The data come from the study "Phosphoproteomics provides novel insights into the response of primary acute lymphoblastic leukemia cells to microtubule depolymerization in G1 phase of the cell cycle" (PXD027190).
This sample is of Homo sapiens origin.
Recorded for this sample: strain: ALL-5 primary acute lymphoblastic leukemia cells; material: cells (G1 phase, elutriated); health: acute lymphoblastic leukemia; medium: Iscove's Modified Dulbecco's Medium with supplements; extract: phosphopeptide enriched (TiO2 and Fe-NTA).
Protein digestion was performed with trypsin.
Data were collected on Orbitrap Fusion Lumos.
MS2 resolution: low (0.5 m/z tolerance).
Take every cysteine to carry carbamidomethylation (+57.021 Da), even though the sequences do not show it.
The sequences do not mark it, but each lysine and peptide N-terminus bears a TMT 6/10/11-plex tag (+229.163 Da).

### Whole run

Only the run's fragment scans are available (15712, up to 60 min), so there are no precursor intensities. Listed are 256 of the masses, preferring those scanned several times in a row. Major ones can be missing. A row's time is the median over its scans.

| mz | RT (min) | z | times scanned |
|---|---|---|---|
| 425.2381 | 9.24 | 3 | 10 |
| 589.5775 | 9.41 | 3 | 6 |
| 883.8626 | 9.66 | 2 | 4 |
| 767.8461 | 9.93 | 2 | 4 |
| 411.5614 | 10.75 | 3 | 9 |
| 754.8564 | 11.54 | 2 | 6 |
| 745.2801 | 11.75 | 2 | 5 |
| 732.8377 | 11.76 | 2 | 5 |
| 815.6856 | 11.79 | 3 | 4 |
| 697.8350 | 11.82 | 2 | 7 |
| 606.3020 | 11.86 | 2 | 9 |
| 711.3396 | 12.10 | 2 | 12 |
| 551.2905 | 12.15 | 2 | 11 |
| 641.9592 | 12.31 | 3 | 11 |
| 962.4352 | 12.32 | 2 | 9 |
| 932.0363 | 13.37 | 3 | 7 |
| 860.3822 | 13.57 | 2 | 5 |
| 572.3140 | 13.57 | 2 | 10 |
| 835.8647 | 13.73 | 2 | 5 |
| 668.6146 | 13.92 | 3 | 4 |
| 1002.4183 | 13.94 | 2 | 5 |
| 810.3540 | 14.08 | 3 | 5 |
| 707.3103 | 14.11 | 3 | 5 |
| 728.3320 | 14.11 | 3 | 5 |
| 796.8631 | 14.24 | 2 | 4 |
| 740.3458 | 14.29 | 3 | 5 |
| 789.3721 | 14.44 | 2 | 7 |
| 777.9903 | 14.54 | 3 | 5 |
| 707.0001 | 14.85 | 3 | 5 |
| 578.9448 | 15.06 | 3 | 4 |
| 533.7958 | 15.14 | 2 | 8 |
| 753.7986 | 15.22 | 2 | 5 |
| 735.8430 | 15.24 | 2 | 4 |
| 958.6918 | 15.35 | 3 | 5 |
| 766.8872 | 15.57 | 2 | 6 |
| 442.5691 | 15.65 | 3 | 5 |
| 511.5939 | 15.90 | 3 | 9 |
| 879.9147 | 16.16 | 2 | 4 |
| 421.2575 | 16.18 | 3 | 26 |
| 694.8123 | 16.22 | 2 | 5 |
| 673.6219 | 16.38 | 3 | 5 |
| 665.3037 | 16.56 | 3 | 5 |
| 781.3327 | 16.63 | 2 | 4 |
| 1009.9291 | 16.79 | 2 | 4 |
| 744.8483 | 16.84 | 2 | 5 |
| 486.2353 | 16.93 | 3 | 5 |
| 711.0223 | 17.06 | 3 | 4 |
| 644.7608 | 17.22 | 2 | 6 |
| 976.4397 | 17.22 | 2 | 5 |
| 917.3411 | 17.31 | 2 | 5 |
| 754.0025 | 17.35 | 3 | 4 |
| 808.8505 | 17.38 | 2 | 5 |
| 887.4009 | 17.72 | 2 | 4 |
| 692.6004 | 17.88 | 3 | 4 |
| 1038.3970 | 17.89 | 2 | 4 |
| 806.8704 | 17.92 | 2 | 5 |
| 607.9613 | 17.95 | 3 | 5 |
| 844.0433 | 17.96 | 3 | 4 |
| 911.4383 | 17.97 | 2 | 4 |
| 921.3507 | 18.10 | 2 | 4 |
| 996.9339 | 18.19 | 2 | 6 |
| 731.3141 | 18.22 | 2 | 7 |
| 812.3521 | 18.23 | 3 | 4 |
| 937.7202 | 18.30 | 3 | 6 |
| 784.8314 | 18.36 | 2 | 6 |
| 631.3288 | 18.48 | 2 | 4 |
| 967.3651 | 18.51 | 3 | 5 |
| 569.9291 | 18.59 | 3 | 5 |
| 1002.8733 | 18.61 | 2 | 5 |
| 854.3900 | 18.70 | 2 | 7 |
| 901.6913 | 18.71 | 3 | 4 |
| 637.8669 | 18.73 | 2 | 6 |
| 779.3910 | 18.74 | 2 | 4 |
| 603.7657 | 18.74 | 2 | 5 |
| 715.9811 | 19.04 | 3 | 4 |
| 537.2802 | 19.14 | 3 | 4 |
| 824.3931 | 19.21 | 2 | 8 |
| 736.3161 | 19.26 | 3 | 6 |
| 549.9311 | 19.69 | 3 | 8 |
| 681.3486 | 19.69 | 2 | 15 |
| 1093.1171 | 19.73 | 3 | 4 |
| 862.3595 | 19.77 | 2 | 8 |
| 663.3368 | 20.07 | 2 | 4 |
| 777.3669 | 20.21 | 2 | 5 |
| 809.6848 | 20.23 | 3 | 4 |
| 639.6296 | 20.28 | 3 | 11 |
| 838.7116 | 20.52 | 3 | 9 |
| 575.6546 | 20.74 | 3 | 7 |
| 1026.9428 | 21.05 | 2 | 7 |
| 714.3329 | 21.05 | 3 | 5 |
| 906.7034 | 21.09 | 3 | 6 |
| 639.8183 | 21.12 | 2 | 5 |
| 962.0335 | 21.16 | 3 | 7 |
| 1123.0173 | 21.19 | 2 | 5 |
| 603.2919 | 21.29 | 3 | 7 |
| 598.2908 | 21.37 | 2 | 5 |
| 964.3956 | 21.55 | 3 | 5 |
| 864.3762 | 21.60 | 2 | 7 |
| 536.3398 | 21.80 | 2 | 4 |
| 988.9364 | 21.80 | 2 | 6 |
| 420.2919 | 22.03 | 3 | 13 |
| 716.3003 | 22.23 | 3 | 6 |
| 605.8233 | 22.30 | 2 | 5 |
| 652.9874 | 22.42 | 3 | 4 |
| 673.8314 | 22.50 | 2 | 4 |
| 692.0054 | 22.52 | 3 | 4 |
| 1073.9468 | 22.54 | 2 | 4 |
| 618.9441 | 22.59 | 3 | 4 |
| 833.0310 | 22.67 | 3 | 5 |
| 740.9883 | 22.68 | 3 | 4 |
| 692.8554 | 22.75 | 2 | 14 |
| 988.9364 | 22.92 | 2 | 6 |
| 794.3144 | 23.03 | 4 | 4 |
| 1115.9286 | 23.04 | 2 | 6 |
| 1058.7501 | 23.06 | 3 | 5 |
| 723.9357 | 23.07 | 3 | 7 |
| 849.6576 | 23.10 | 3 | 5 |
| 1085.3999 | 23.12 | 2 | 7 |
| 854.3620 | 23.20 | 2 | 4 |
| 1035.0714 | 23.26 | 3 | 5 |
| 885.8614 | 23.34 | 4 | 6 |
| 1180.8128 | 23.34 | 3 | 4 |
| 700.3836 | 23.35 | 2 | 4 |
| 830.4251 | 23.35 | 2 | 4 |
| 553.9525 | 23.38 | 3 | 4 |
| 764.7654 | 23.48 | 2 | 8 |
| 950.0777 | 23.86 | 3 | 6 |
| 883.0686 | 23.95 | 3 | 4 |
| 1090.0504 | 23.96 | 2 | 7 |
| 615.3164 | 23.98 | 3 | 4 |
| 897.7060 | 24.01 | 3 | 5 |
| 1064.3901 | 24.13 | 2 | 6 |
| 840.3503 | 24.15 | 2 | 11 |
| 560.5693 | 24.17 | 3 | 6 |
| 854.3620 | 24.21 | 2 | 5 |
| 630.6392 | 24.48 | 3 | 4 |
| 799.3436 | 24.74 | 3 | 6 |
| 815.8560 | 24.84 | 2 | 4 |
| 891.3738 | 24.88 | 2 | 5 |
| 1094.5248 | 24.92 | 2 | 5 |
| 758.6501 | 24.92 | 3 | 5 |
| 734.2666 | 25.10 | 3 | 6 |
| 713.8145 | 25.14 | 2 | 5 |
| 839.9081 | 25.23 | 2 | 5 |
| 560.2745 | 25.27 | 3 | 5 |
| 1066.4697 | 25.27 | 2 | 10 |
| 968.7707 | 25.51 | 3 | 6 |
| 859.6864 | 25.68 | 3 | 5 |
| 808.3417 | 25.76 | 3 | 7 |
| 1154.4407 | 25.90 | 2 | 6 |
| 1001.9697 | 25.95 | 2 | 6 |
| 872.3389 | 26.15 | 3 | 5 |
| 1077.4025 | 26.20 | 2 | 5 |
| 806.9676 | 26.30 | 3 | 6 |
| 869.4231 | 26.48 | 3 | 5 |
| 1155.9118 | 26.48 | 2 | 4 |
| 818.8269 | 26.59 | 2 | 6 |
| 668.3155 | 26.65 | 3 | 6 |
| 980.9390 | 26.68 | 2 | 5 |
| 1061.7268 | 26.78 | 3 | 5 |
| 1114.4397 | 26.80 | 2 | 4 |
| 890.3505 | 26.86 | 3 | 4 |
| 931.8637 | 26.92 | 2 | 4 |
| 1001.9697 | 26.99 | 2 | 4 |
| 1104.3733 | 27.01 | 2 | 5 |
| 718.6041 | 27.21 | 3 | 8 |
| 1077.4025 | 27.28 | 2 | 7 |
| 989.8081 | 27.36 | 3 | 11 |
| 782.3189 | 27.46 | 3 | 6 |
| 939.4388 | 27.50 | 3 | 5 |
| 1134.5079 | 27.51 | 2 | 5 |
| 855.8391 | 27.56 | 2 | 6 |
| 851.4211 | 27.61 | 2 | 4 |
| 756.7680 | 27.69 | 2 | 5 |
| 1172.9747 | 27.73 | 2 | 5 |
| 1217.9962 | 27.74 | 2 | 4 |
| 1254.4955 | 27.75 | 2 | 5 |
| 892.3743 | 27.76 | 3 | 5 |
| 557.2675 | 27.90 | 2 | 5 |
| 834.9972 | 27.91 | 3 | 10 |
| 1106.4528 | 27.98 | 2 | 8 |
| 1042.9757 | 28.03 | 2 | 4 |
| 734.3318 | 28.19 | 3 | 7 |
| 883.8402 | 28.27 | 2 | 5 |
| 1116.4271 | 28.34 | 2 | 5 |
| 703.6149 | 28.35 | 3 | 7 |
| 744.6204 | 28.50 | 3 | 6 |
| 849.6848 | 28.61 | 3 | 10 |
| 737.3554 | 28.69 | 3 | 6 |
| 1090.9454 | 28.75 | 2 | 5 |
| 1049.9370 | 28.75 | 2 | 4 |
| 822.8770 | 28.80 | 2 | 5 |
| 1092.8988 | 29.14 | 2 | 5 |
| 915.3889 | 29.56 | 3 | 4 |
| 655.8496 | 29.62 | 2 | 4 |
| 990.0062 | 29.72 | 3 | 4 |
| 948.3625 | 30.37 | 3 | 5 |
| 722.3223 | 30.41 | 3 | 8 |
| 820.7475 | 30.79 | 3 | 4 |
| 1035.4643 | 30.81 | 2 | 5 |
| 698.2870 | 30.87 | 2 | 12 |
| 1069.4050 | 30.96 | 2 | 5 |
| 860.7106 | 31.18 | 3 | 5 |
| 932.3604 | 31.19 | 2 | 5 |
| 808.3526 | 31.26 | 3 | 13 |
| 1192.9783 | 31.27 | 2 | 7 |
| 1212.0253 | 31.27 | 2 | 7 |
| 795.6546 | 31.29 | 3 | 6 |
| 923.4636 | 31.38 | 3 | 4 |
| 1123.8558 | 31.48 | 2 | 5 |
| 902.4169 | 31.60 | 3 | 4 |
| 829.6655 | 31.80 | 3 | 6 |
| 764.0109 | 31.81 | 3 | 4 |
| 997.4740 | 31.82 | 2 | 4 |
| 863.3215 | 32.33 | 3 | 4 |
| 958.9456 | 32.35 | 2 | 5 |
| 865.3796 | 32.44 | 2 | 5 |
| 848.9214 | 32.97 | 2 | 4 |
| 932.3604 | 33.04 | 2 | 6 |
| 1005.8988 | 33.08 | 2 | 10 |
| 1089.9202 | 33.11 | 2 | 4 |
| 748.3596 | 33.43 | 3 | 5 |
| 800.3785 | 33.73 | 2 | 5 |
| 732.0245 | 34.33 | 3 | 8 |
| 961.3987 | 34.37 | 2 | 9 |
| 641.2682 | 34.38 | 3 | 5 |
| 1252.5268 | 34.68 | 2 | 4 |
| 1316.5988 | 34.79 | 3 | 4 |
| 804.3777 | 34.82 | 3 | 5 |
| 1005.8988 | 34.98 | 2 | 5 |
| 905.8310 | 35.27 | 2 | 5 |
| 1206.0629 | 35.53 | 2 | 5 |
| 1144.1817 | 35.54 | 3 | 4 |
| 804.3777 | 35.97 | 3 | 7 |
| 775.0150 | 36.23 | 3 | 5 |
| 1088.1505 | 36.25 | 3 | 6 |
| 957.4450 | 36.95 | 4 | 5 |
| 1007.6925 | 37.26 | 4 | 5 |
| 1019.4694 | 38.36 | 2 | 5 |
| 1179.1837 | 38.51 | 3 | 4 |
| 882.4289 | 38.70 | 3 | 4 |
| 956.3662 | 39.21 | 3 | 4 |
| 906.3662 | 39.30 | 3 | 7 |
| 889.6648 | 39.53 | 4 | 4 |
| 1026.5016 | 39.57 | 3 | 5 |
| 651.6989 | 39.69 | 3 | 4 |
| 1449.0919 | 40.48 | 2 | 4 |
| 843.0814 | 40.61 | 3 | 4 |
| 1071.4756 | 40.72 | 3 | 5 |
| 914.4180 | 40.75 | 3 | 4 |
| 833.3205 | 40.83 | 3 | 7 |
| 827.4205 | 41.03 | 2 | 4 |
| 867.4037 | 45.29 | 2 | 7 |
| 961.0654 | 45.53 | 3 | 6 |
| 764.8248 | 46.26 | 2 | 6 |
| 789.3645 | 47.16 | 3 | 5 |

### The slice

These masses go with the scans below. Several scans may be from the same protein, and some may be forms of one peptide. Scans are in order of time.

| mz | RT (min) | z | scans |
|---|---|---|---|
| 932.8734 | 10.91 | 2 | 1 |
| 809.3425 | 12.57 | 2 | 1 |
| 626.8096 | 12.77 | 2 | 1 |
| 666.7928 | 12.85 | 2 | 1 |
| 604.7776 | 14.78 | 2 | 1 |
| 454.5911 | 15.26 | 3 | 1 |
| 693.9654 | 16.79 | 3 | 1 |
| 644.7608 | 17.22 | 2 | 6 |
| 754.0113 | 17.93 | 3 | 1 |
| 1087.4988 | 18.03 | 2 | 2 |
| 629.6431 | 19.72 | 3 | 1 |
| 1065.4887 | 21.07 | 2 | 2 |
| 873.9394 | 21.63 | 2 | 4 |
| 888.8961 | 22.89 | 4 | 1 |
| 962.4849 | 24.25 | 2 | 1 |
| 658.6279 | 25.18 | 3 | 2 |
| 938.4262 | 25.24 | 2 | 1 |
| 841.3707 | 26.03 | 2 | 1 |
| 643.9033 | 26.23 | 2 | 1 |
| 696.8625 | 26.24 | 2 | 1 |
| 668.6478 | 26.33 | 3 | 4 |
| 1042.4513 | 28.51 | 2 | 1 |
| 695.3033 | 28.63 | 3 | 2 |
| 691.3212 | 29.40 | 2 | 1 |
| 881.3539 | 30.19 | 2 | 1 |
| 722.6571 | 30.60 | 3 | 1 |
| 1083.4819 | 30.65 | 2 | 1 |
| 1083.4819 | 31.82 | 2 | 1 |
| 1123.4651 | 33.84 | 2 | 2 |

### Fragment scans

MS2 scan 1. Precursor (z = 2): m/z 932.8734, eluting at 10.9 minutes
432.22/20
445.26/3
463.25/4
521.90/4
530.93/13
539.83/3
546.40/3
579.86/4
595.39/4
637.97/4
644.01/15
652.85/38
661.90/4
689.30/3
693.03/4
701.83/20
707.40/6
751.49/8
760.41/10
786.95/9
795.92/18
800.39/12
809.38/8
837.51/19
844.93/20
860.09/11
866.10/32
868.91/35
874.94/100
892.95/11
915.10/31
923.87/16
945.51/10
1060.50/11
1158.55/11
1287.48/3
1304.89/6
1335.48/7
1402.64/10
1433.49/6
Fragment ions: b10-H3PO4++ 652.85 | b10++ 701.83 | b2 432.22 | b13++ 844.93 | b13-H3PO4++ 795.92 | p-H2O++ 923.87 | b8-H3PO4++ 530.93 | b8 1158.55 | b8-H3PO4 1060.50 | b12-H3PO4++ 760.41 | b7-H3PO4 945.51 | b10 1402.64 | b12++ 809.38 | y13-H3PO4 1335.48 | y13 1433.49 | y7 707.40 | b9-H3PO4++ 595.39 | y5 463.25 | b8++ 579.86 | y5-H2O 445.26 | b9 1287.48 | b3 546.40 | y7-H2O 689.30
Matches: {"SDNSRS(ph)SDEDSQATG": 0.40, "SDNS(ph)RSSDEDSQATG": 0.40, "SDNSRSS(ph)DEDSQATG": 0.20}
The fragments leave the site open.

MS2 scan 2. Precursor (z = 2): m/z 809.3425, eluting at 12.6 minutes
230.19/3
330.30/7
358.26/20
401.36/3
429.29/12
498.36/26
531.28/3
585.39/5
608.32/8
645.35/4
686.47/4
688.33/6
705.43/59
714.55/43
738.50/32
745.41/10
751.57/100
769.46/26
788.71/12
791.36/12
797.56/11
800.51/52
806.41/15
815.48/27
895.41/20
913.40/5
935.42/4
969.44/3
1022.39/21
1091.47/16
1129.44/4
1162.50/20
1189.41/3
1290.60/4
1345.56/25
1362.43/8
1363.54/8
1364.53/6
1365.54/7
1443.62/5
Fragment ions: y6 705.43 | p-H2O++ 800.51 | b5-H3PO4 714.55 | b6-H3PO4 815.48 | b3-H3PO4 498.36 | b11-H3PO4 1345.56 | y9 1022.39 | b1 358.26 | b6-H2O 895.41 | y11-H3PO4 1162.50 | y10-H3PO4 1091.47 | y7 806.41 | b2 429.29 | y5 608.32 | a1 330.30 | y6-NH3 688.33 | b11 1443.62 | b4-H3PO4 585.39 | b6 913.40 | y8 935.42 | b9-H3PO4 1129.44 | a2 401.36 | b8-H3PO4 969.44 | y10 1189.41
Matches: {"QAS(ph)SETPGCTDR": 0.90, "QASS(ph)ETPGCTDR": 0.05}
The fragments leave the site open.

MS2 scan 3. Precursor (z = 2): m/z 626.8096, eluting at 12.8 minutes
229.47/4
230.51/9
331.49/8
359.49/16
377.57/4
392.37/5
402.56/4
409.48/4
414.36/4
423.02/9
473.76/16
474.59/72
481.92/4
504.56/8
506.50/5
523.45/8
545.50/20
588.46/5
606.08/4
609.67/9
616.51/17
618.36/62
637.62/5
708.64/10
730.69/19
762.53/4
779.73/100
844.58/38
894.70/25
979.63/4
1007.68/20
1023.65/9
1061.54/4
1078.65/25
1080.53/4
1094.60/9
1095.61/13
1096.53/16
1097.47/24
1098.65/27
Fragment ions: y7 779.73 | b2 474.59 | b6 844.58 | y8 894.70 | b8 1078.65 | b3 545.50 | b7 1007.68 | b5 730.69 | b4 616.51 | b1 359.49 | y6 708.64 | a1 331.49 | y4 523.45 | a4 588.46 | y4-NH3 506.50 | y5 637.62 | y3-NH3 392.37 | b8-NH3 1061.54 | y7-NH3 762.53 | a7 979.63 | y3 409.48 | y2-NH3 229.47
Matches: {"EDAANNYAR": 0.99}

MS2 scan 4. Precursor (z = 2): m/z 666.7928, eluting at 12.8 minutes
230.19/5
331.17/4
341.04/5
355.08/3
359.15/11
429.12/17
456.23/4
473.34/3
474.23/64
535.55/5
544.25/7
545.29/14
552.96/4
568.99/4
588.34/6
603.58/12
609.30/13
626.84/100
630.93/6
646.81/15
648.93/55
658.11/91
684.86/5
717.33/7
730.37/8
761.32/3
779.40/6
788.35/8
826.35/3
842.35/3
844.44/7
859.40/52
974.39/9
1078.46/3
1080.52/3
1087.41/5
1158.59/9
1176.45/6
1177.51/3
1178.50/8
Relative to scan 3, this peptide measures about 79.97 Da heavier. Recurring here: that scan's b2, b3, b5 and b6. Shifted by that mass: that scan's b7 to 1087.41, b8 to 1158.59, y5 to 717.33, y6 to 788.35, y7 to 859.40.
Fragment ions: p-H2O++ 658.11 | b2 474.23 | y7 859.40 | b3 545.29 | b1 or y5++ 359.15 | b8 1158.59 | y8 974.39 | b5 730.37 | y6 788.35 | y5 717.33 | b6 844.44 | a4 588.34 | b7 1087.41 | a1 331.17 | b2-H2O 456.23 | y7-NH3 842.35 | b6-H2O 826.35
Matches: {"EDAANNY(ph)AR": 0.99}

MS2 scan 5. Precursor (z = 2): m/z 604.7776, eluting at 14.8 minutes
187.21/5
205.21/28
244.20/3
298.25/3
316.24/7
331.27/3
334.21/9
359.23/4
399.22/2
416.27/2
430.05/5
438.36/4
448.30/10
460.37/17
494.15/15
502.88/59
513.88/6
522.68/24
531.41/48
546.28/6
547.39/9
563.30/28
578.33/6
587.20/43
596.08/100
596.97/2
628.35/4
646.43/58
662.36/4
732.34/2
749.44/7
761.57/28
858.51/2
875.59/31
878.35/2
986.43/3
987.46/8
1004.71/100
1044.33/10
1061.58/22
Fragment ions: p-H2O++ 596.08 | b7 1004.71 | b4 646.43 | b6 875.59 | y2 205.21 | b5 761.57 | y5 563.30 | b8 1061.58 | b2 460.37 | y4 448.30 | b3 547.39 | y3 334.21 | b7-NH3 987.46 | y7 749.44 | y3-H2O 316.24 | y5-NH3 546.28 | y2-H2O 187.21 | b4-H2O 628.35 | y6 662.36 | b7-H2O 986.43 | b1 331.27 | y7-NH3 732.34 | b6-NH3 858.51 | y8 878.35
Matches: {"TESVDNEGE": 0.99}

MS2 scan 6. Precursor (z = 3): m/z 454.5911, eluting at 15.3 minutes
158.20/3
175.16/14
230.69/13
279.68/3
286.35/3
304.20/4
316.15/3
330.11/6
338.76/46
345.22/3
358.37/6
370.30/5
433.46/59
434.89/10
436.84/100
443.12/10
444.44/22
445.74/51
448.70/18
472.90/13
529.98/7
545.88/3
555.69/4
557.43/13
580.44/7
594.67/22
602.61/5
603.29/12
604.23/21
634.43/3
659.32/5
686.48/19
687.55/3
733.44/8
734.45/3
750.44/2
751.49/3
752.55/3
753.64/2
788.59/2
Fragment ions: y5++ 338.76 | b8++ 594.67 | b2 444.44 | b4 686.48 | p-H2O+++ 448.70 | y1 175.16 | y3++ 230.69 | b3 557.43 | b6-H2O++ or y3-NH3 443.12 | b7++ 529.98 | y5-NH3 659.32 | y2 304.20 | b4 isotope 687.55 | y1-NH3 158.20
Matches: {"TLLESERER": 0.99}

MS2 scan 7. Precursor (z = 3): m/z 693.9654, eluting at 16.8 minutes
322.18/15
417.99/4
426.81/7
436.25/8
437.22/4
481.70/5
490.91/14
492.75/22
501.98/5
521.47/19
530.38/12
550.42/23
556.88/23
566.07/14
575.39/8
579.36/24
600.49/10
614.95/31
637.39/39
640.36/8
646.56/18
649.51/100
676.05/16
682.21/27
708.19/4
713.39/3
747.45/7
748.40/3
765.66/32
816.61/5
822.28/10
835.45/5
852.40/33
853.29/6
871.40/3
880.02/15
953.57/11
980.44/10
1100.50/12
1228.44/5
Fragment ions: b11-H2O++ 649.51 | y5 637.39 | y7 852.40 | y6 or b13++ 765.66 | b10++ 614.95 | b9++ 579.36 | y4 550.42 | b4 646.56 | b15++ 880.02 | y2 322.18 | b10-H3PO4++ 566.07 | y9++ 490.91 | b9-H3PO4++ 530.38 | b8 1100.50 | b16++ or b7-H2O 953.57 | y9 980.44 | y3 436.25 | b3 575.39 | y7++ 426.81 | y7 isotope 853.29 | y7-NH3 835.45 | y9-H2O++ 481.70 | b8-H3PO4++ 501.98 | b10 1228.44 | b6-H3PO4 816.61 | b12-H2O++ 713.39
Matches: {"DTEATS(ph)GEGASQSNNFR": 0.85, "DTEAT(ph)SGEGASQSNNFR": 0.15}
The fragments leave the site open.

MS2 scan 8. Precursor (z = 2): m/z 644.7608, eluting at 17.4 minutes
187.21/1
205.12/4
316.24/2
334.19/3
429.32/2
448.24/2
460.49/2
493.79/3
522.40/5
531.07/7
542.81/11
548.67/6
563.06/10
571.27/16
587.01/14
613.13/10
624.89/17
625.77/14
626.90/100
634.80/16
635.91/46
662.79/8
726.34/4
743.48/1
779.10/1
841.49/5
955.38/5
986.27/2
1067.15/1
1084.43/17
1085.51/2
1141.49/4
Against scan 5, the neutral mass is about 79.97 Da heavier. Recurring here: that scan's y2, y3, y4 and y5. Moved by the same mass: that scan's b4 to 726.34, b5 to 841.49, b6 to 955.38, b7 to 1084.43, b8 to 1141.49.
Fragment ions: p-H2O++ 635.91 | b7 1084.43 | y5 563.06 | b6 955.38 | b5 841.49 | y2 205.12 | b4 726.34 | b8 1141.49 | y3 334.19 | y4 448.24 | b7 isotope 1085.51 | b5-H3PO4 743.48
Matches: {"TES(ph)VDNEGE": 0.90, "T(ph)ESVDNEGE": 0.05}
The fragments leave the site open.

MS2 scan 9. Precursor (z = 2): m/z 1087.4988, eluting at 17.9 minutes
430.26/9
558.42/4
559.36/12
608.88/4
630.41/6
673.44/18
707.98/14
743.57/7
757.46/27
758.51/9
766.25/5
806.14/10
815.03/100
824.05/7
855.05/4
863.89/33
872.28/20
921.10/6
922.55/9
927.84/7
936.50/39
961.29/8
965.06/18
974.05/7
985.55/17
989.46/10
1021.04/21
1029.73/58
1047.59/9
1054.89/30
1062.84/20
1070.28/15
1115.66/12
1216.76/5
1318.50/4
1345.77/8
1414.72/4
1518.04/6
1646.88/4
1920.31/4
Fragment ions: b11-H3PO4++ 815.03 | b13-H3PO4++ 936.50 | b11++ or y13-H2O++ 863.89 | b10-H3PO4++ 757.46 | b12-H3PO4++ 872.28 | b8++ 673.44 | b14-H3PO4++ 965.06 | b13++ 985.55 | b9-H3PO4++ 707.98 | b3 559.36 | b6 1115.66 | b2 430.26 | b8 1345.77 | y9-H3PO4 961.29 | y13-H3PO4++ 824.05 | b12++ 921.10 | b4 630.41 | b7 1216.76 | b7++ 608.88 | b11-H2O++ 855.05 | b9-H3PO4 1414.72 | y13-H3PO4 1646.88
Matches: {"AEEAQKTES(ph)VDNEGE": 0.99}

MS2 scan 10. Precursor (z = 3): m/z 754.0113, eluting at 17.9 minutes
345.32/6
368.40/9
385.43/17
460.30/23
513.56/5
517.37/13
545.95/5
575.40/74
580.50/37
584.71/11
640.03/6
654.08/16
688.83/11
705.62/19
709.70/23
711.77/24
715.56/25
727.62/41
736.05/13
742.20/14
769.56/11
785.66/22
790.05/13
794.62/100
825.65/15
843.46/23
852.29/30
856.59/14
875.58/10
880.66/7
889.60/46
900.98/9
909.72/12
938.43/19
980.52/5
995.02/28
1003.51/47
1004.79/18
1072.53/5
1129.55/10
Fragment ions: y16-H3PO4++ 794.62 | b3 575.40 | y9 1003.51 | b16-H3PO4++ 889.60 | y13++ 727.62 | b10-H3PO4++ 580.50 | y17-H3PO4++ 852.29 | y16++ 843.46 | b2 460.30 | y3 or y7++ 385.43 | b11-H3PO4++ 654.08 | b15-H3PO4++ 825.65 | y8 856.59 | b14-H3PO4++ 790.05 | b8++ 517.37 | y18-H3PO4++ 909.72 | y7 769.56 | y3-NH3 368.40 | y17++ 900.98 | b1 345.32 | y4 513.56 | b9++ 545.95
Matches: {"DDDGSSARGS(ph)FSGQAQPLR": 0.90}

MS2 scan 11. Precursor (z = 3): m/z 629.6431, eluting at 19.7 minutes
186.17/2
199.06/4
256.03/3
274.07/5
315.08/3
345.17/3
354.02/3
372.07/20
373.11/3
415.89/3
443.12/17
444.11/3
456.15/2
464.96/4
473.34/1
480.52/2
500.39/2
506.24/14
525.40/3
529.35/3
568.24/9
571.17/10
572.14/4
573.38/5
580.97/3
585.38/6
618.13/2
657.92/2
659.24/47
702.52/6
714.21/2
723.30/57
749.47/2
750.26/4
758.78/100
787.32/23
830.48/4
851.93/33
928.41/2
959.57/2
Fragment ions: b9++ 758.78 | b8++ 723.30 | b7++ 659.24 | b11++ 851.93 | b10++ 787.32 | y3 372.07 | y4 443.12 | y5 571.17 | b4 702.52 | b3 573.38 | y3-H3PO4 274.07 | y5 isotope 572.14 | y6++ 464.96 | y4 isotope 444.11 | y2 315.08 | y3-H2O 354.02 | y4-H3PO4 345.17 | y7++ 529.35 | y3 isotope 373.11 | y6 928.41
Matches: {"ETIEQEKQAGES(ph)": 0.99}

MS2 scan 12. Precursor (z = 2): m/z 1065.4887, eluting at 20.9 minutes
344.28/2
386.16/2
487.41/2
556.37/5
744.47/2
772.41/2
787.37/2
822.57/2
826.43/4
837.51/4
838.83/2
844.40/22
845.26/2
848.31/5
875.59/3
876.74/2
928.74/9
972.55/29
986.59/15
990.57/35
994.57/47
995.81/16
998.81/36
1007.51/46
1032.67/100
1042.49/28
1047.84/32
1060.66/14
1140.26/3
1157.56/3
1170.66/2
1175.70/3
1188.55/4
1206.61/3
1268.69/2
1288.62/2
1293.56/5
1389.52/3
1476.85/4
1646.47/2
Fragment ions: b7-H3PO4 972.55 | y9-H2O or a7 1042.49 | y7 or b13-H2O++ 844.40 | y9 1060.66 | b14-H3PO4++ 848.31 | b3-H3PO4 556.37 | y13 1476.85 | y7-H2O 826.43 | y10 1175.70 | b5-H3PO4 744.47 | b9-H2O 1268.69
Matches: {"RTS(ph)STLDSEGTFNSYR": 0.80, "RTSS(ph)TLDSEGTFNSYR": 0.10}
The fragments leave the site open.

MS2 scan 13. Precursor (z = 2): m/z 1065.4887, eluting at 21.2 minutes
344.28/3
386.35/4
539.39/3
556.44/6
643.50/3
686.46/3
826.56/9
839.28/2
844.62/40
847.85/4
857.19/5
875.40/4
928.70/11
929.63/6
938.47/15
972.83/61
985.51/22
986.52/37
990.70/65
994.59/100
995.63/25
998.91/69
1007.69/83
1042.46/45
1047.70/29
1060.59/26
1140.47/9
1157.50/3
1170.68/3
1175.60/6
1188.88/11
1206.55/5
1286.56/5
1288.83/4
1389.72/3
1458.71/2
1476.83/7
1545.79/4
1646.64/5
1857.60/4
Fragment ions: b7-H3PO4 972.83 | a7 or y9-H2O 1042.46 | y7 844.62 | y9 1060.59 | b6-NH3 938.47 | b9-H3PO4 1188.88 | b8-NH3 1140.47 | y7-H2O 826.56 | y13 1476.83 | b3-H3PO4 556.44 | y10 1175.60 | y15-H3PO4 1646.64 | b9 1286.56 | y14-H3PO4 1545.79 | y11 1288.83 | b1 386.35 | y12 1389.72 | b4-H3PO4 643.50 | y5 686.46 | y4 539.39 | y13-H2O 1458.71
Matches: {"RTS(ph)STLDSEGTFNSYR": 0.70, "RTSS(ph)TLDSEGTFNSYR": 0.10, "RTSSTLDSEGTFNS(ph)YR": 0.05}
The fragments leave the site open.

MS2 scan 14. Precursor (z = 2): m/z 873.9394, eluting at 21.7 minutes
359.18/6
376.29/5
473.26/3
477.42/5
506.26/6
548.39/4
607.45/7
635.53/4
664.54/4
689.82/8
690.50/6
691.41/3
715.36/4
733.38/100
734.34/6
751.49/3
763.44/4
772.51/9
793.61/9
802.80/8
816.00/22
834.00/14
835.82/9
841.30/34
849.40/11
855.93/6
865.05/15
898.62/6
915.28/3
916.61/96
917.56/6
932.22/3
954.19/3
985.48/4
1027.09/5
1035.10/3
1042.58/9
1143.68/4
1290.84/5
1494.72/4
Fragment ions: b5-H2O 733.38 | p-H2O++ 865.05 | y9-H3PO4 1042.58 | b3 607.45 | y7-H3PO4 898.62 | b2 506.26 | b1 359.18 | b5-H2O isotope 734.34 | y1 376.29 | y11-H3PO4 1290.84 | y2 477.42 | y10-H3PO4 1143.68 | b4 664.54 | y8-H3PO4 985.48 | y3 548.39 | y4 715.36 | b5 751.49
Matches: {"EFTGSPPSS(ph)ATK": 0.40, "EFTGSPPS(ph)SATK": 0.30, "EFTGS(ph)PPSSATK": 0.30}
The fragments leave the site open.

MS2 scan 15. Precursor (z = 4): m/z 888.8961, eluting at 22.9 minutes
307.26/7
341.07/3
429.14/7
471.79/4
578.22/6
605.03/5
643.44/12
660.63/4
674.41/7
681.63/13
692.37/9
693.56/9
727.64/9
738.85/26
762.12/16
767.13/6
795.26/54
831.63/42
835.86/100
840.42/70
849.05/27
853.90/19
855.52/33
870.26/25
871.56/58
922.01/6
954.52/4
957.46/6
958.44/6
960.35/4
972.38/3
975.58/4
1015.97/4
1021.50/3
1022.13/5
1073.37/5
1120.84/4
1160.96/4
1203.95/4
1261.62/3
Fragment ions: y16++ 871.56 | b15++ 849.05 | b20+++ 738.85 | b14-H2O++ or b21-H3PO4+++ 762.12 | b18+++ 681.63 | b17+++ 643.44 | y7 692.37 | y6 578.22 | b25-H3PO4+++ 922.01 | y10 1073.37 | y10-H3PO4 975.58 | y9 972.38
Matches: {"M(ox)LLAAGSAASGNNHRDDDTAS(ph)VTS(ph)LNSSATGR": 0.40, "M(ox)LLAAGSAASGNNHRDDDT(ph)ASVTS(ph)LNSSATGR": 0.15, "M(ox)LLAAGSAAS(ph)GNNHRDDDTASVTS(ph)LNSSATGR": 0.10, "M(ox)LLAAGS(ph)AASGNNHRDDDTASVTS(ph)LNSSATGR": 0.05}
The fragments leave the site open.

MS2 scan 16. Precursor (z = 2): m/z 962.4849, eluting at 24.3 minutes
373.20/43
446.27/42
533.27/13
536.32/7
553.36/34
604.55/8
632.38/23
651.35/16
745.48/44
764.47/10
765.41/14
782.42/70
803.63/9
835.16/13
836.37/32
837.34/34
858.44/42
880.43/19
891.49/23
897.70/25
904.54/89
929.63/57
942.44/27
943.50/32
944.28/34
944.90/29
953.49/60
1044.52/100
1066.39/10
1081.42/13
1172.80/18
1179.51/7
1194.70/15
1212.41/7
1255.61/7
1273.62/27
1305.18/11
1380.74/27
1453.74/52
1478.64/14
Fragment ions: b8 1044.52 | y7-H3PO4 782.42 | p-H2O++ 953.49 | b7 929.63 | b12-H3PO4 1453.74 | b5 745.48 | y3 373.20 | b2 446.27 | b6 858.44 | y5-H3PO4 553.36 | y13-H3PO4 1380.74 | b10 1273.62 | y8-H3PO4 897.70 | b4 632.38 | y7 880.43 | b9 1172.80 | y5 651.35 | y11-H3PO4 1194.70 | y13 1478.64 | b3 533.27 | y10-H3PO4 1081.42 | y9 1066.39 | a4 604.55 | y4-H2O 536.32 | b10-H2O 1255.61 | y10 1179.51
Matches: {"TDSVIIADQTPT(ph)PTR": 0.98}

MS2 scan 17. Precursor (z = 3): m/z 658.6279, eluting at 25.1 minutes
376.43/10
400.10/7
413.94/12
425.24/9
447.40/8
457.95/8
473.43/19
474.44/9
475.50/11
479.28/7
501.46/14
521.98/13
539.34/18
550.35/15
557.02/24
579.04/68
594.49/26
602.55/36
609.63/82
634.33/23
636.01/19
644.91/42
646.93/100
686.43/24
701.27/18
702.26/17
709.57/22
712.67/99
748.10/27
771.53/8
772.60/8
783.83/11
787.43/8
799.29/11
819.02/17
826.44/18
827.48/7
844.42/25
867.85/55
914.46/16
Fragment ions: y11++ or b10++ 644.91 | b9++ 594.49 | y7 844.42 | b8-H2O++ 557.02 | y5 686.43 | b11-H2O++ 709.57 | b10-H2O++ or y11-H2O++ 636.01 | y7-H2O 826.44 | y4 539.34 | b13++ 819.02 | b6 914.46 | b7++ 501.46 | y9-H2O++ 521.98 | y7-H2O++ 413.94 | y3 425.24 | a5 771.53 | y6 787.43 | b6++ 457.95
Matches: {"TSS(ph)TLDSEGTFNSYR": 0.40, "TS(ph)STLDSEGTFNSYR": 0.40, "TSST(ph)LDSEGTFNSYR": 0.10, "TSSTLDS(ph)EGTFNSYR": 0.05}
The fragments leave the site open.

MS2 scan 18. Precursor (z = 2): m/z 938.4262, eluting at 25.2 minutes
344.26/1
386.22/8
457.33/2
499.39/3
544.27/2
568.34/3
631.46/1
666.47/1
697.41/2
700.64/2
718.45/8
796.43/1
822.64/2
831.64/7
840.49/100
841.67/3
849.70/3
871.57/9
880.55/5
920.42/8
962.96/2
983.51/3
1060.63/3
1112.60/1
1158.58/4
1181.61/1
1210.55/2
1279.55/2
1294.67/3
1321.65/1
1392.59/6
Fragment ions: b5 718.45 | y4 386.22 | b11-H3PO4 1392.59 | y10 1158.58 | y10-H3PO4 1060.63 | y6-H3PO4 568.34 | y5 499.39 | b8-H3PO4 983.51 | b9 1210.55 | y7-H3PO4 697.41 | b2 457.33 | b10-H3PO4 1279.55 | y8-H3PO4 796.43 | b4 631.46 | y13-H3PO4 1321.65 | b9-H3PO4 1112.60 | b1 344.26
Matches: {"NISSSPS(ph)VES(ph)LPGGR": 0.95}

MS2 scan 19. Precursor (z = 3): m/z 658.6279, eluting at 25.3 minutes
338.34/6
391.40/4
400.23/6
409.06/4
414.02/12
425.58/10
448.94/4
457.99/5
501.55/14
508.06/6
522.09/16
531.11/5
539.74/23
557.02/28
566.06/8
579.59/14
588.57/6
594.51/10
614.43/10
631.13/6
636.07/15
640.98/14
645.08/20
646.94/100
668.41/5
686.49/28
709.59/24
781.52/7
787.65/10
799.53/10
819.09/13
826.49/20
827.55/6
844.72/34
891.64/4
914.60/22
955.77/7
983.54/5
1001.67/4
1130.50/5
Fragment ions: y7 844.72 | b8-H2O++ 557.02 | y5 or b4 686.49 | b11-H2O++ 709.59 | b6 914.60 | y11++ or b10++ 645.08 | y9-H2O++ 522.09 | b10-H2O++ or y11-H2O++ 636.07 | y10-H2O++ 579.59 | b7++ 501.55 | b13++ 819.09 | y7-H2O++ 414.02 | y3 425.58 | b5 799.53 | y6 787.65 | b9++ 594.51 | b8++ 566.06 | b5-H2O 781.52 | y2 338.34 | y9++ 531.11 | b8 1130.50 | b14-H2O++ 891.64 | b7 1001.67
Matches: {"TSS(ph)TLDSEGTFNSYR": 0.45, "TS(ph)STLDSEGTFNSYR": 0.35, "T(ph)SSTLDSEGTFNSYR": 0.10, "TSST(ph)LDSEGTFNSYR": 0.05}
The fragments leave the site open.

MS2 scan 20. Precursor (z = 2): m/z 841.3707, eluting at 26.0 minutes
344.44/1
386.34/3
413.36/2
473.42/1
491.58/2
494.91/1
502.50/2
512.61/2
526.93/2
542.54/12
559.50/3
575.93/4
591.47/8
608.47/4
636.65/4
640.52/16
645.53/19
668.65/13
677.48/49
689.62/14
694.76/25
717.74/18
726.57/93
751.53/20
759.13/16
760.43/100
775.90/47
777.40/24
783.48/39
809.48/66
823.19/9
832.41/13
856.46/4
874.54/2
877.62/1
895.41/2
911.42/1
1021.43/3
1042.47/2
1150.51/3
Fragment ions: b10++ 726.57 | b10-H3PO4++ 677.48 | b11++ 775.90 | b3 or b8++ 640.52 | b4-H3PO4 689.62 | p-H2O++ 832.41 | b3-H3PO4 542.54 | b8-H3PO4++ 591.47 | b5-H2O 856.46 | b7++ 575.93 | b7 1150.51 | b1 386.34 | b6 1021.43 | b7-H3PO4++ 526.93
Matches: {"RSS(ph)FSM(ox)EEGDVL": 0.70, "RS(ph)SFSM(ox)EEGDVL": 0.25}
The fragments leave the site open.

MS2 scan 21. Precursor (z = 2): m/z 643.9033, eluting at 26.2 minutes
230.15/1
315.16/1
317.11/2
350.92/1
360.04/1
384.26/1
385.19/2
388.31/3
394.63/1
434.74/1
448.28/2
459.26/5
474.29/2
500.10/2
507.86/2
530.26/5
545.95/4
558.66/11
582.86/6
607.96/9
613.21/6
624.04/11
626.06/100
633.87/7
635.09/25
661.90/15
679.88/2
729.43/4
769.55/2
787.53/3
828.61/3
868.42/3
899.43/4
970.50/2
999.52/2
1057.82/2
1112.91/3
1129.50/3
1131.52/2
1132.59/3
Fragment ions: p-H2O++ 635.09 | b4 558.66 | a4 530.26 | b3 459.26 | y9 899.43 | y7 729.43 | y8 828.61 | b2 388.31 | b8-H2O 868.42 | b10 1112.91 | b7 787.53 | b1 317.11 | b9 999.52 | b7-H2O 769.55 | y10 970.50
Matches: {"SAAVAASVILR": 0.99}

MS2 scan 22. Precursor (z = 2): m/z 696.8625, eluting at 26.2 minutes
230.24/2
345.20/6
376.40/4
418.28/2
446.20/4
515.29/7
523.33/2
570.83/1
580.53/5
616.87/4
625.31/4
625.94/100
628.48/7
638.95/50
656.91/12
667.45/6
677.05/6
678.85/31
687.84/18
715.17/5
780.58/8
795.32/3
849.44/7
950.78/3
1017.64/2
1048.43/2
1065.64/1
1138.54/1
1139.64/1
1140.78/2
Fragment ions: p-H2O++ 687.84 | y5 780.58 | b4-H3PO4 628.48 | b3-H3PO4 515.29 | y6-H3PO4 849.44 | b1 345.20 | y4 667.45 | y3 580.53 | b5-H3PO4 715.17 | y1 376.40 | b2 446.20 | y7-H3PO4 950.78 | b5-H2O 795.32 | y2 523.33 | y7 1048.43 | a2 418.28
Matches: {"DTS(ph)LSGFK": 0.98}

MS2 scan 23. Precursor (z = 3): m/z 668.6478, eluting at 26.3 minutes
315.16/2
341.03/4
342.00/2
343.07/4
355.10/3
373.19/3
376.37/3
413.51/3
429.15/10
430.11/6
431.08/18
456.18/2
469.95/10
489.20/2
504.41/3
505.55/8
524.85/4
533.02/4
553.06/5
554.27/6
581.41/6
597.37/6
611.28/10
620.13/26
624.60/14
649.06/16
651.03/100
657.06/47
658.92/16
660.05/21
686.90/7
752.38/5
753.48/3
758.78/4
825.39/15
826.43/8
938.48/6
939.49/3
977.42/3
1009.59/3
Compared with scan 16, the neutral mass is about 79.97 Da heavier. Shared peaks include that scan's y3. Moved by the same mass: scan 16's b5 to 825.39, b6 to 938.48, b7 to 1009.59.
Fragment ions: b5 825.39 | b6++ 469.95 | b7++ 505.55 | b5 isotope 826.43 | b6 938.48 | y4 554.27 | y6 752.38 | b6 isotope 939.49 | b7 1009.59 | y3 373.19 | y6 isotope 753.48 | y8-H2O 977.42 | y8-H2O++ 489.20
Matches: {"TDS(ph)VIIADQTPT(ph)PTR": 0.55, "T(ph)DSVIIADQTPT(ph)PTR": 0.20, "TDS(ph)VIIADQT(ph)PTPTR": 0.15}
The fragments leave the site open.

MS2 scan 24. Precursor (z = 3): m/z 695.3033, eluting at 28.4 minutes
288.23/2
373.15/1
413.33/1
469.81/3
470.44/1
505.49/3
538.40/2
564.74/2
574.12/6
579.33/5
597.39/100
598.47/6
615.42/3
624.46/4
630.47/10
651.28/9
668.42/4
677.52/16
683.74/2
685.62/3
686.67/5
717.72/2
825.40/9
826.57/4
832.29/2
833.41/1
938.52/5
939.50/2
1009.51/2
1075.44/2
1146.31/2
Fragment ions: y10++ 630.47 | b5 825.40 | y5 651.28 | y11++ 686.67 | b6 938.52 | b10-H3PO4++ 668.42 | b5 isotope 826.57 | b6++ 469.81 | b7++ 505.49 | y6 832.29 | b6 isotope 939.50 | y8++ 538.40 | y8 1075.44 | b7 1009.51 | y6 isotope 833.41
Matches: {"TDS(ph)VIIADQT(ph)PT(ph)PTR": 0.55, "T(ph)DSVIIADQT(ph)PT(ph)PTR": 0.35}
The fragments leave the site open.

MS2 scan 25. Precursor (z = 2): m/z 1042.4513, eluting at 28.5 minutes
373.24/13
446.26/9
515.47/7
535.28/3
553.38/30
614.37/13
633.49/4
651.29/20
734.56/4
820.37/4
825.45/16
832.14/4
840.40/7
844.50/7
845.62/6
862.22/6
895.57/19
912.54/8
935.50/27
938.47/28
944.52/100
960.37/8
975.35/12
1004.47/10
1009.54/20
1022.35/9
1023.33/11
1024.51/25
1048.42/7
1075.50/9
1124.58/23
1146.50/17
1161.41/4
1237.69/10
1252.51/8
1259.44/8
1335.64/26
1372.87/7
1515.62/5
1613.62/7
Relative to scan 16, the neutral mass is about 159.93 Da heavier. Shared peaks include that scan's b2, y3 and y5.
Fragment ions: y5-H3PO4 553.38 | b6 938.47 | b10-H3PO4 1335.64 | b8 1124.58 | y5 651.29 | b7 1009.54 | y9 1146.50 | b5 825.45 | y3 373.24 | b4-H3PO4 614.37 | y8 1075.50 | b2 446.26 | y7 960.37 | y10 1259.44 | b9 1252.51 | b6-H3PO4 840.40 | y9-H3PO4 1048.42 | b12-H3PO4 1613.62 | b3-H3PO4 515.47 | y10-H3PO4 1161.41
Matches: {"TDS(ph)VIIADQT(ph)PT(ph)PTR": 0.85, "T(ph)DSVIIADQT(ph)PT(ph)PTR": 0.10}
The fragments leave the site open.

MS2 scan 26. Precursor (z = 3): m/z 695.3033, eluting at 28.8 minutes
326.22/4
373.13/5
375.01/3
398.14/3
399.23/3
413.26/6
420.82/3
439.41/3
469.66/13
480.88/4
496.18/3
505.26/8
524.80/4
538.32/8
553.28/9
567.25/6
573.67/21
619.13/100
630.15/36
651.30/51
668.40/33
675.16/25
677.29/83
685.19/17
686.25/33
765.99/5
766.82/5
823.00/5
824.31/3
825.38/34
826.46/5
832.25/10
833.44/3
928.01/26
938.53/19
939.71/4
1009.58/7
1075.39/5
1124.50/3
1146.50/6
Fragment ions: y5 651.30 | y10++ 630.15 | b5 825.38 | b10-H3PO4++ 668.40 | y9++ 573.67 | b6 938.53 | b6++ 469.66 | y6 832.25 | y5-H3PO4 553.28 | y8++ 538.32 | b7++ 505.26 | b7 1009.58 | y9 1146.50 | y3 373.13 | b5 isotope 826.46 | y8 1075.39 | b11++ 765.99 | y9-H3PO4++ 524.80 | y5++ 326.22 | b6 isotope 939.71 | y7++ 480.88 | y6 isotope 833.44 | b8 1124.50
Matches: {"TDS(ph)VIIADQT(ph)PT(ph)PTR": 0.50, "T(ph)DSVIIADQT(ph)PT(ph)PTR": 0.45}
The fragments leave the site open.

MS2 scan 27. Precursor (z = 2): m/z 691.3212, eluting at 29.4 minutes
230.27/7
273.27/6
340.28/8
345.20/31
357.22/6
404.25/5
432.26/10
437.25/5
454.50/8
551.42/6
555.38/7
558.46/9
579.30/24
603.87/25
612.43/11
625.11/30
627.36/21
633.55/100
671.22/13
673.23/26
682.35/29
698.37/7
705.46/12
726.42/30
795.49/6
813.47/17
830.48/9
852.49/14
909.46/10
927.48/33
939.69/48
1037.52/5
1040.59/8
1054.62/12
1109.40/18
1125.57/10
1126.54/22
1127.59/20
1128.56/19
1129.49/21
Fragment ions: y8-H3PO4 939.69 | b6 927.48 | b1 345.20 | b4 726.42 | p-H2O++ 682.35 | b3 579.30 | b5 813.47 | y7-H3PO4 852.49 | y6-H3PO4 705.46 | b2 432.26 | b6-H2O 909.46 | y5-H3PO4 558.46 | b7 1040.59 | a4 698.37 | y3-H3PO4 357.22 | b5-H2O 795.49 | a3 551.42 | y3-H2O 437.25 | y8 1037.52 | a2 404.25
Matches: {"DSFFSNIS(ph)R": 0.99}

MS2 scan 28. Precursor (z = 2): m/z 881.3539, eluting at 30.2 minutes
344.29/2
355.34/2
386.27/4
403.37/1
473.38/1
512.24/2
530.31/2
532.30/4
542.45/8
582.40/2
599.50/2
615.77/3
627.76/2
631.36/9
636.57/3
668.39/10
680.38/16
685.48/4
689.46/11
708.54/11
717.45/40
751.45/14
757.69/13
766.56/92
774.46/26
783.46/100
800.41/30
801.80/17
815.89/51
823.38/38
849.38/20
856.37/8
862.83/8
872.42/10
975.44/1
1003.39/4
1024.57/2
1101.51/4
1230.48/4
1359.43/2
Fragment ions: b10++ or b11-H3PO4++ 766.56 | b11++ 815.89 | b10-H3PO4++ 717.45 | b8++ 680.38 | b4-H3PO4 689.46 | p-H2O++ 872.42 | b8-H3PO4++ 631.36 | b3-H3PO4 542.45 | b5-H3PO4 856.37 | b1 386.27 | b7 1230.48 | b6 1101.51 | y5 532.30 | b6-H3PO4 1003.39 | b7++ 615.77 | y9-H3PO4 1024.57 | b8 1359.43 | b2 473.38 | y4 403.37
Matches: {"RSS(ph)FS(ph)M(ox)EEGDVL": 0.85, "RS(ph)SFS(ph)M(ox)EEGDVL": 0.15}
The fragments leave the site open.

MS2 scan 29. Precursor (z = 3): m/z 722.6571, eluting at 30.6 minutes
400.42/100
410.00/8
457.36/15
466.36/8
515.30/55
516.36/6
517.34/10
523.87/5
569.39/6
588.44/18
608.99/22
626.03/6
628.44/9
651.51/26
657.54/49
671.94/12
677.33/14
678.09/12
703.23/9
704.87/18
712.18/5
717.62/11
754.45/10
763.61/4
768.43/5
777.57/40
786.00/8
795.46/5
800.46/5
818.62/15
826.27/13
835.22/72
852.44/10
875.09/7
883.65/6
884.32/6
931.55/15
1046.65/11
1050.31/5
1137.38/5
Fragment ions: y3 400.42 | b14-H3PO4++ 835.22 | y4 515.30 | b10++ 657.54 | b13-H3PO4++ 777.57 | b10-H3PO4++ 608.99 | b4 588.44 | b6 818.62 | b7 931.55 | b11-H2O++ 677.33 | b13++ 826.27 | b5 717.62 | b8 1046.65 | y7 852.44 | y7-H3PO4 754.45 | b3 517.34 | y5 628.44 | b7++ 466.36 | b14-H2O++ 875.09 | y10-H3PO4++ 569.39 | y4 isotope 516.36 | b15-H3PO4++ 883.65 | y11-H3PO4++ 626.03 | b6-H2O 800.46 | y6 795.46 | b8++ 523.87
Matches: {"SSLAETLDS(ph)TGS(ph)LDPQR": 0.75, "SSLAETLDST(ph)GS(ph)LDPQR": 0.15, "SSLAETLDS(ph)T(ph)GSLDPQR": 0.10}
The fragments leave the site open.

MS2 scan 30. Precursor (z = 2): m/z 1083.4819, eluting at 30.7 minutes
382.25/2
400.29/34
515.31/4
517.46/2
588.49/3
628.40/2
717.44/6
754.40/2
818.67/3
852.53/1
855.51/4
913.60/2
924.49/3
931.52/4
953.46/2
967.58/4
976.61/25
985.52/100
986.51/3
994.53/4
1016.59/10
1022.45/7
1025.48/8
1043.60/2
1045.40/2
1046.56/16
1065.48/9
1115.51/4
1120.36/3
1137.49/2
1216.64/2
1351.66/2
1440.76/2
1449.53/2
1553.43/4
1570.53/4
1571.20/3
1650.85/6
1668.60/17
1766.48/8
Fragment ions: y3 400.29 | b14-H3PO4 1668.60 | b8 1046.56 | y9-H3PO4 1022.45 | b5 717.44 | b7 931.52 | y4 515.31 | b9-H3PO4 1115.51 | y8-H3PO4 855.51 | y9 1120.36 | b4 588.49 | b3 517.46 | y5 628.40 | y12-H3PO4 1351.66 | b12-H3PO4 1440.76 | y7-H3PO4 754.40 | y8 953.46 | y10-H3PO4 1137.49 | b10-H3PO4 1216.64 | y3-H2O 382.25 | b7-H2O 913.60 | y7 852.53
Matches: {"SSLAETLDS(ph)TGS(ph)LDPQR": 0.98}

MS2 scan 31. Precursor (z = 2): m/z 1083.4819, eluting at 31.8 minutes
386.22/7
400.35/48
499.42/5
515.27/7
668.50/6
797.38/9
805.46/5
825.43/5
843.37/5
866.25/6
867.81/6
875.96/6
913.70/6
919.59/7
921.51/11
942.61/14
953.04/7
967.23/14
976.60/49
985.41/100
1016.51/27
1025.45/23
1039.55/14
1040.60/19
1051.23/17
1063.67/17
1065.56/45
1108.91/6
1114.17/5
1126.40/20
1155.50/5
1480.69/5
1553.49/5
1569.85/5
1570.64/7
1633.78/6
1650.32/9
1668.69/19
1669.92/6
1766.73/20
Fragment ions: y3 400.35 | b14 1766.73 | b8 1126.40 | y9 1040.60 | b14-H3PO4 1668.69 | y9-H3PO4 942.61 | b5 797.38 | b2-H3PO4 386.22 | y4 515.27 | b7-H3PO4 913.70 | b4 668.50 | b13-H2O 1633.78 | y14 1569.85 | b3-H3PO4 499.42 | y13-H2O 1480.69 | y10 1155.50
Matches: {"SS(ph)LAETLDSTGS(ph)LDPQR": 0.50, "S(ph)SLAETLDSTGS(ph)LDPQR": 0.30, "SS(ph)LAETLDS(ph)TGSLDPQR": 0.05}
The fragments leave the site open.

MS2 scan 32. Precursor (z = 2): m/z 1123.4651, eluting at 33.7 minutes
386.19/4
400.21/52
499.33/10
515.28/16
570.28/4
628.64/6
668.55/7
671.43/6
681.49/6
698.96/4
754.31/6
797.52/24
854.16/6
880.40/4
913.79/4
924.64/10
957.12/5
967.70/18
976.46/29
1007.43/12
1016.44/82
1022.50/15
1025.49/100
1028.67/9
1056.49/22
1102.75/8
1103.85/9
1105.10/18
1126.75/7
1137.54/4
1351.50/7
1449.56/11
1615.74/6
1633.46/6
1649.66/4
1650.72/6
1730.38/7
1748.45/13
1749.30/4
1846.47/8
Fragment ions: y3 400.21 | b5 797.52 | y4 515.28 | y9-H3PO4 1022.50 | y12 1449.56 | b3-H3PO4 499.33 | b8-H3PO4 1028.67 | b14 1846.47 | b4 668.55 | b8 1126.75 | y12-H3PO4 1351.50 | y7-H3PO4 754.31 | b4-H3PO4 570.28 | y10-H3PO4 1137.54 | b6-H2O 880.40 | y14 1649.66 | b2-H3PO4 386.19 | b7-H3PO4 913.79
Matches: {"SS(ph)LAETLDS(ph)TGS(ph)LDPQR": 0.25, "SS(ph)LAETLDST(ph)GS(ph)LDPQR": 0.20, "S(ph)SLAETLDS(ph)TGS(ph)LDPQR": 0.20, "S(ph)SLAETLDST(ph)GS(ph)LDPQR": 0.15}
The fragments leave the site open.

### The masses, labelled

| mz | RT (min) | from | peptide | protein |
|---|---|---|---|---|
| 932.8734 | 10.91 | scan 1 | SDNSRS(ph)SDEDSQATG (site uncertain) | SLC23A2 |
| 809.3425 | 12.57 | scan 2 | QAS(ph)SETPGCTDR (site uncertain) | TBC1D5 |
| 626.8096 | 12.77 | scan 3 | EDAANNYAR | TUBA1A (or a close relative) |
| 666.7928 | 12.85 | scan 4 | EDAANNY(ph)AR | TUBA1A (or a close relative) |
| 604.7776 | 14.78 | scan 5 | TESVDNEGE | HMGN3 |
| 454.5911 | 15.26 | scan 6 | TLLESERER | RNASEH2A |
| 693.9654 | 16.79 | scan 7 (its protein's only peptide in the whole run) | DTEATS(ph)GEGASQSNNFR (site uncertain) | ZNF618 (rests on one peptide) |
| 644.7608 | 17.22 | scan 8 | TES(ph)VDNEGE (site uncertain) | HMGN3 |
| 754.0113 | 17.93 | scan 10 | DDDGSSARGS(ph)FSGQAQPLR | TBC1D5 |
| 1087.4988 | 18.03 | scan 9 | AEEAQKTES(ph)VDNEGE | HMGN3 |
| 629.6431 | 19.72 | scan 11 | ETIEQEKQAGES(ph) | TMSB4X |
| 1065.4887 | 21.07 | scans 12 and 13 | RTS(ph)STLDSEGTFNSYR (site uncertain) | TBC1D5 |
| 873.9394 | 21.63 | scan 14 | EFTGSPPSS(ph)ATK (site uncertain) | TBC1D5 |
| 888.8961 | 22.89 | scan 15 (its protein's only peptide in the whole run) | M(ox)LLAAGSAASGNNHRDDDTAS(ph)VTS(ph)LNSSATGR (only a guess) | TAF1, if the peptide is right (rests on one peptide) |
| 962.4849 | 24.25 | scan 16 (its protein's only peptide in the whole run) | TDSVIIADQTPT(ph)PTR | ATF7 (rests on one peptide) |
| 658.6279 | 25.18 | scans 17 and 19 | TSS(ph)TLDSEGTFNSYR (site uncertain) | TBC1D5 |
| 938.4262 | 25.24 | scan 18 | NISSSPS(ph)VES(ph)LPGGR | TBC1D5 |
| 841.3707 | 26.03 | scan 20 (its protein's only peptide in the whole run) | RSS(ph)FSM(ox)EEGDVL (site uncertain) | TFEB (rests on one peptide) |
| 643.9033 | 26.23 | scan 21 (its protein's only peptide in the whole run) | SAAVAASVILR | UGT3A2 (rests on one peptide) |
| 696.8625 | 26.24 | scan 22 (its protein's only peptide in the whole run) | DTS(ph)LSGFK | SLC12A7 (rests on one peptide) |
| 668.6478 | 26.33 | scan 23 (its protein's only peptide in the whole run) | TDS(ph)VIIADQTPT(ph)PTR (site uncertain) | ATF7 (rests on one peptide) |
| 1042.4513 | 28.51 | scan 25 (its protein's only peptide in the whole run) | TDS(ph)VIIADQT(ph)PT(ph)PTR (site uncertain) | ATF7 (rests on one peptide) |
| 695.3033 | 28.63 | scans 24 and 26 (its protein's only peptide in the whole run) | TDS(ph)VIIADQT(ph)PT(ph)PTR (site uncertain) | ATF7 (rests on one peptide) |
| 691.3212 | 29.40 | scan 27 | DSFFSNIS(ph)R | TBC1D5 |
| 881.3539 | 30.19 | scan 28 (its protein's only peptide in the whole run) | RSS(ph)FS(ph)M(ox)EEGDVL (site uncertain) | TFEB (rests on one peptide) |
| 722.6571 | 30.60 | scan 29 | SSLAETLDS(ph)TGS(ph)LDPQR (site uncertain) | SLC23A2 |
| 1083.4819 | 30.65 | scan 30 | SSLAETLDS(ph)TGS(ph)LDPQR | SLC23A2 |
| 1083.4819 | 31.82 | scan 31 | SS(ph)LAETLDSTGS(ph)LDPQR (site uncertain) | SLC23A2 |
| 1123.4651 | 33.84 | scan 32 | SS(ph)LAETLDS(ph)TGS(ph)LDPQR (site uncertain) | SLC23A2 |

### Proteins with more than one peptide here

- Scans 1, 29, 30, 31 and 32: 2 peptides of Solute carrier family 23 member 2 (SLC23A2, Q9UGH3). These scans cover residues 70-86 and 636-650 of its 650 residues.
- Scans 2, 10, 12, 13, 14, 17, 18, 19 and 27: 7 peptides of TBC1 domain family member 5 (TBC1D5, Q92609). These scans cover residues 41-56, 535-561, 563-571, 698-709 and 721-739 of its 795 residues.
- Scans 5, 8 and 9: 2 peptides of High mobility group nucleosome-binding domain-containing protein 3 (HMGN3, Q15651). These scans cover residues 85-99 of its 99 residues.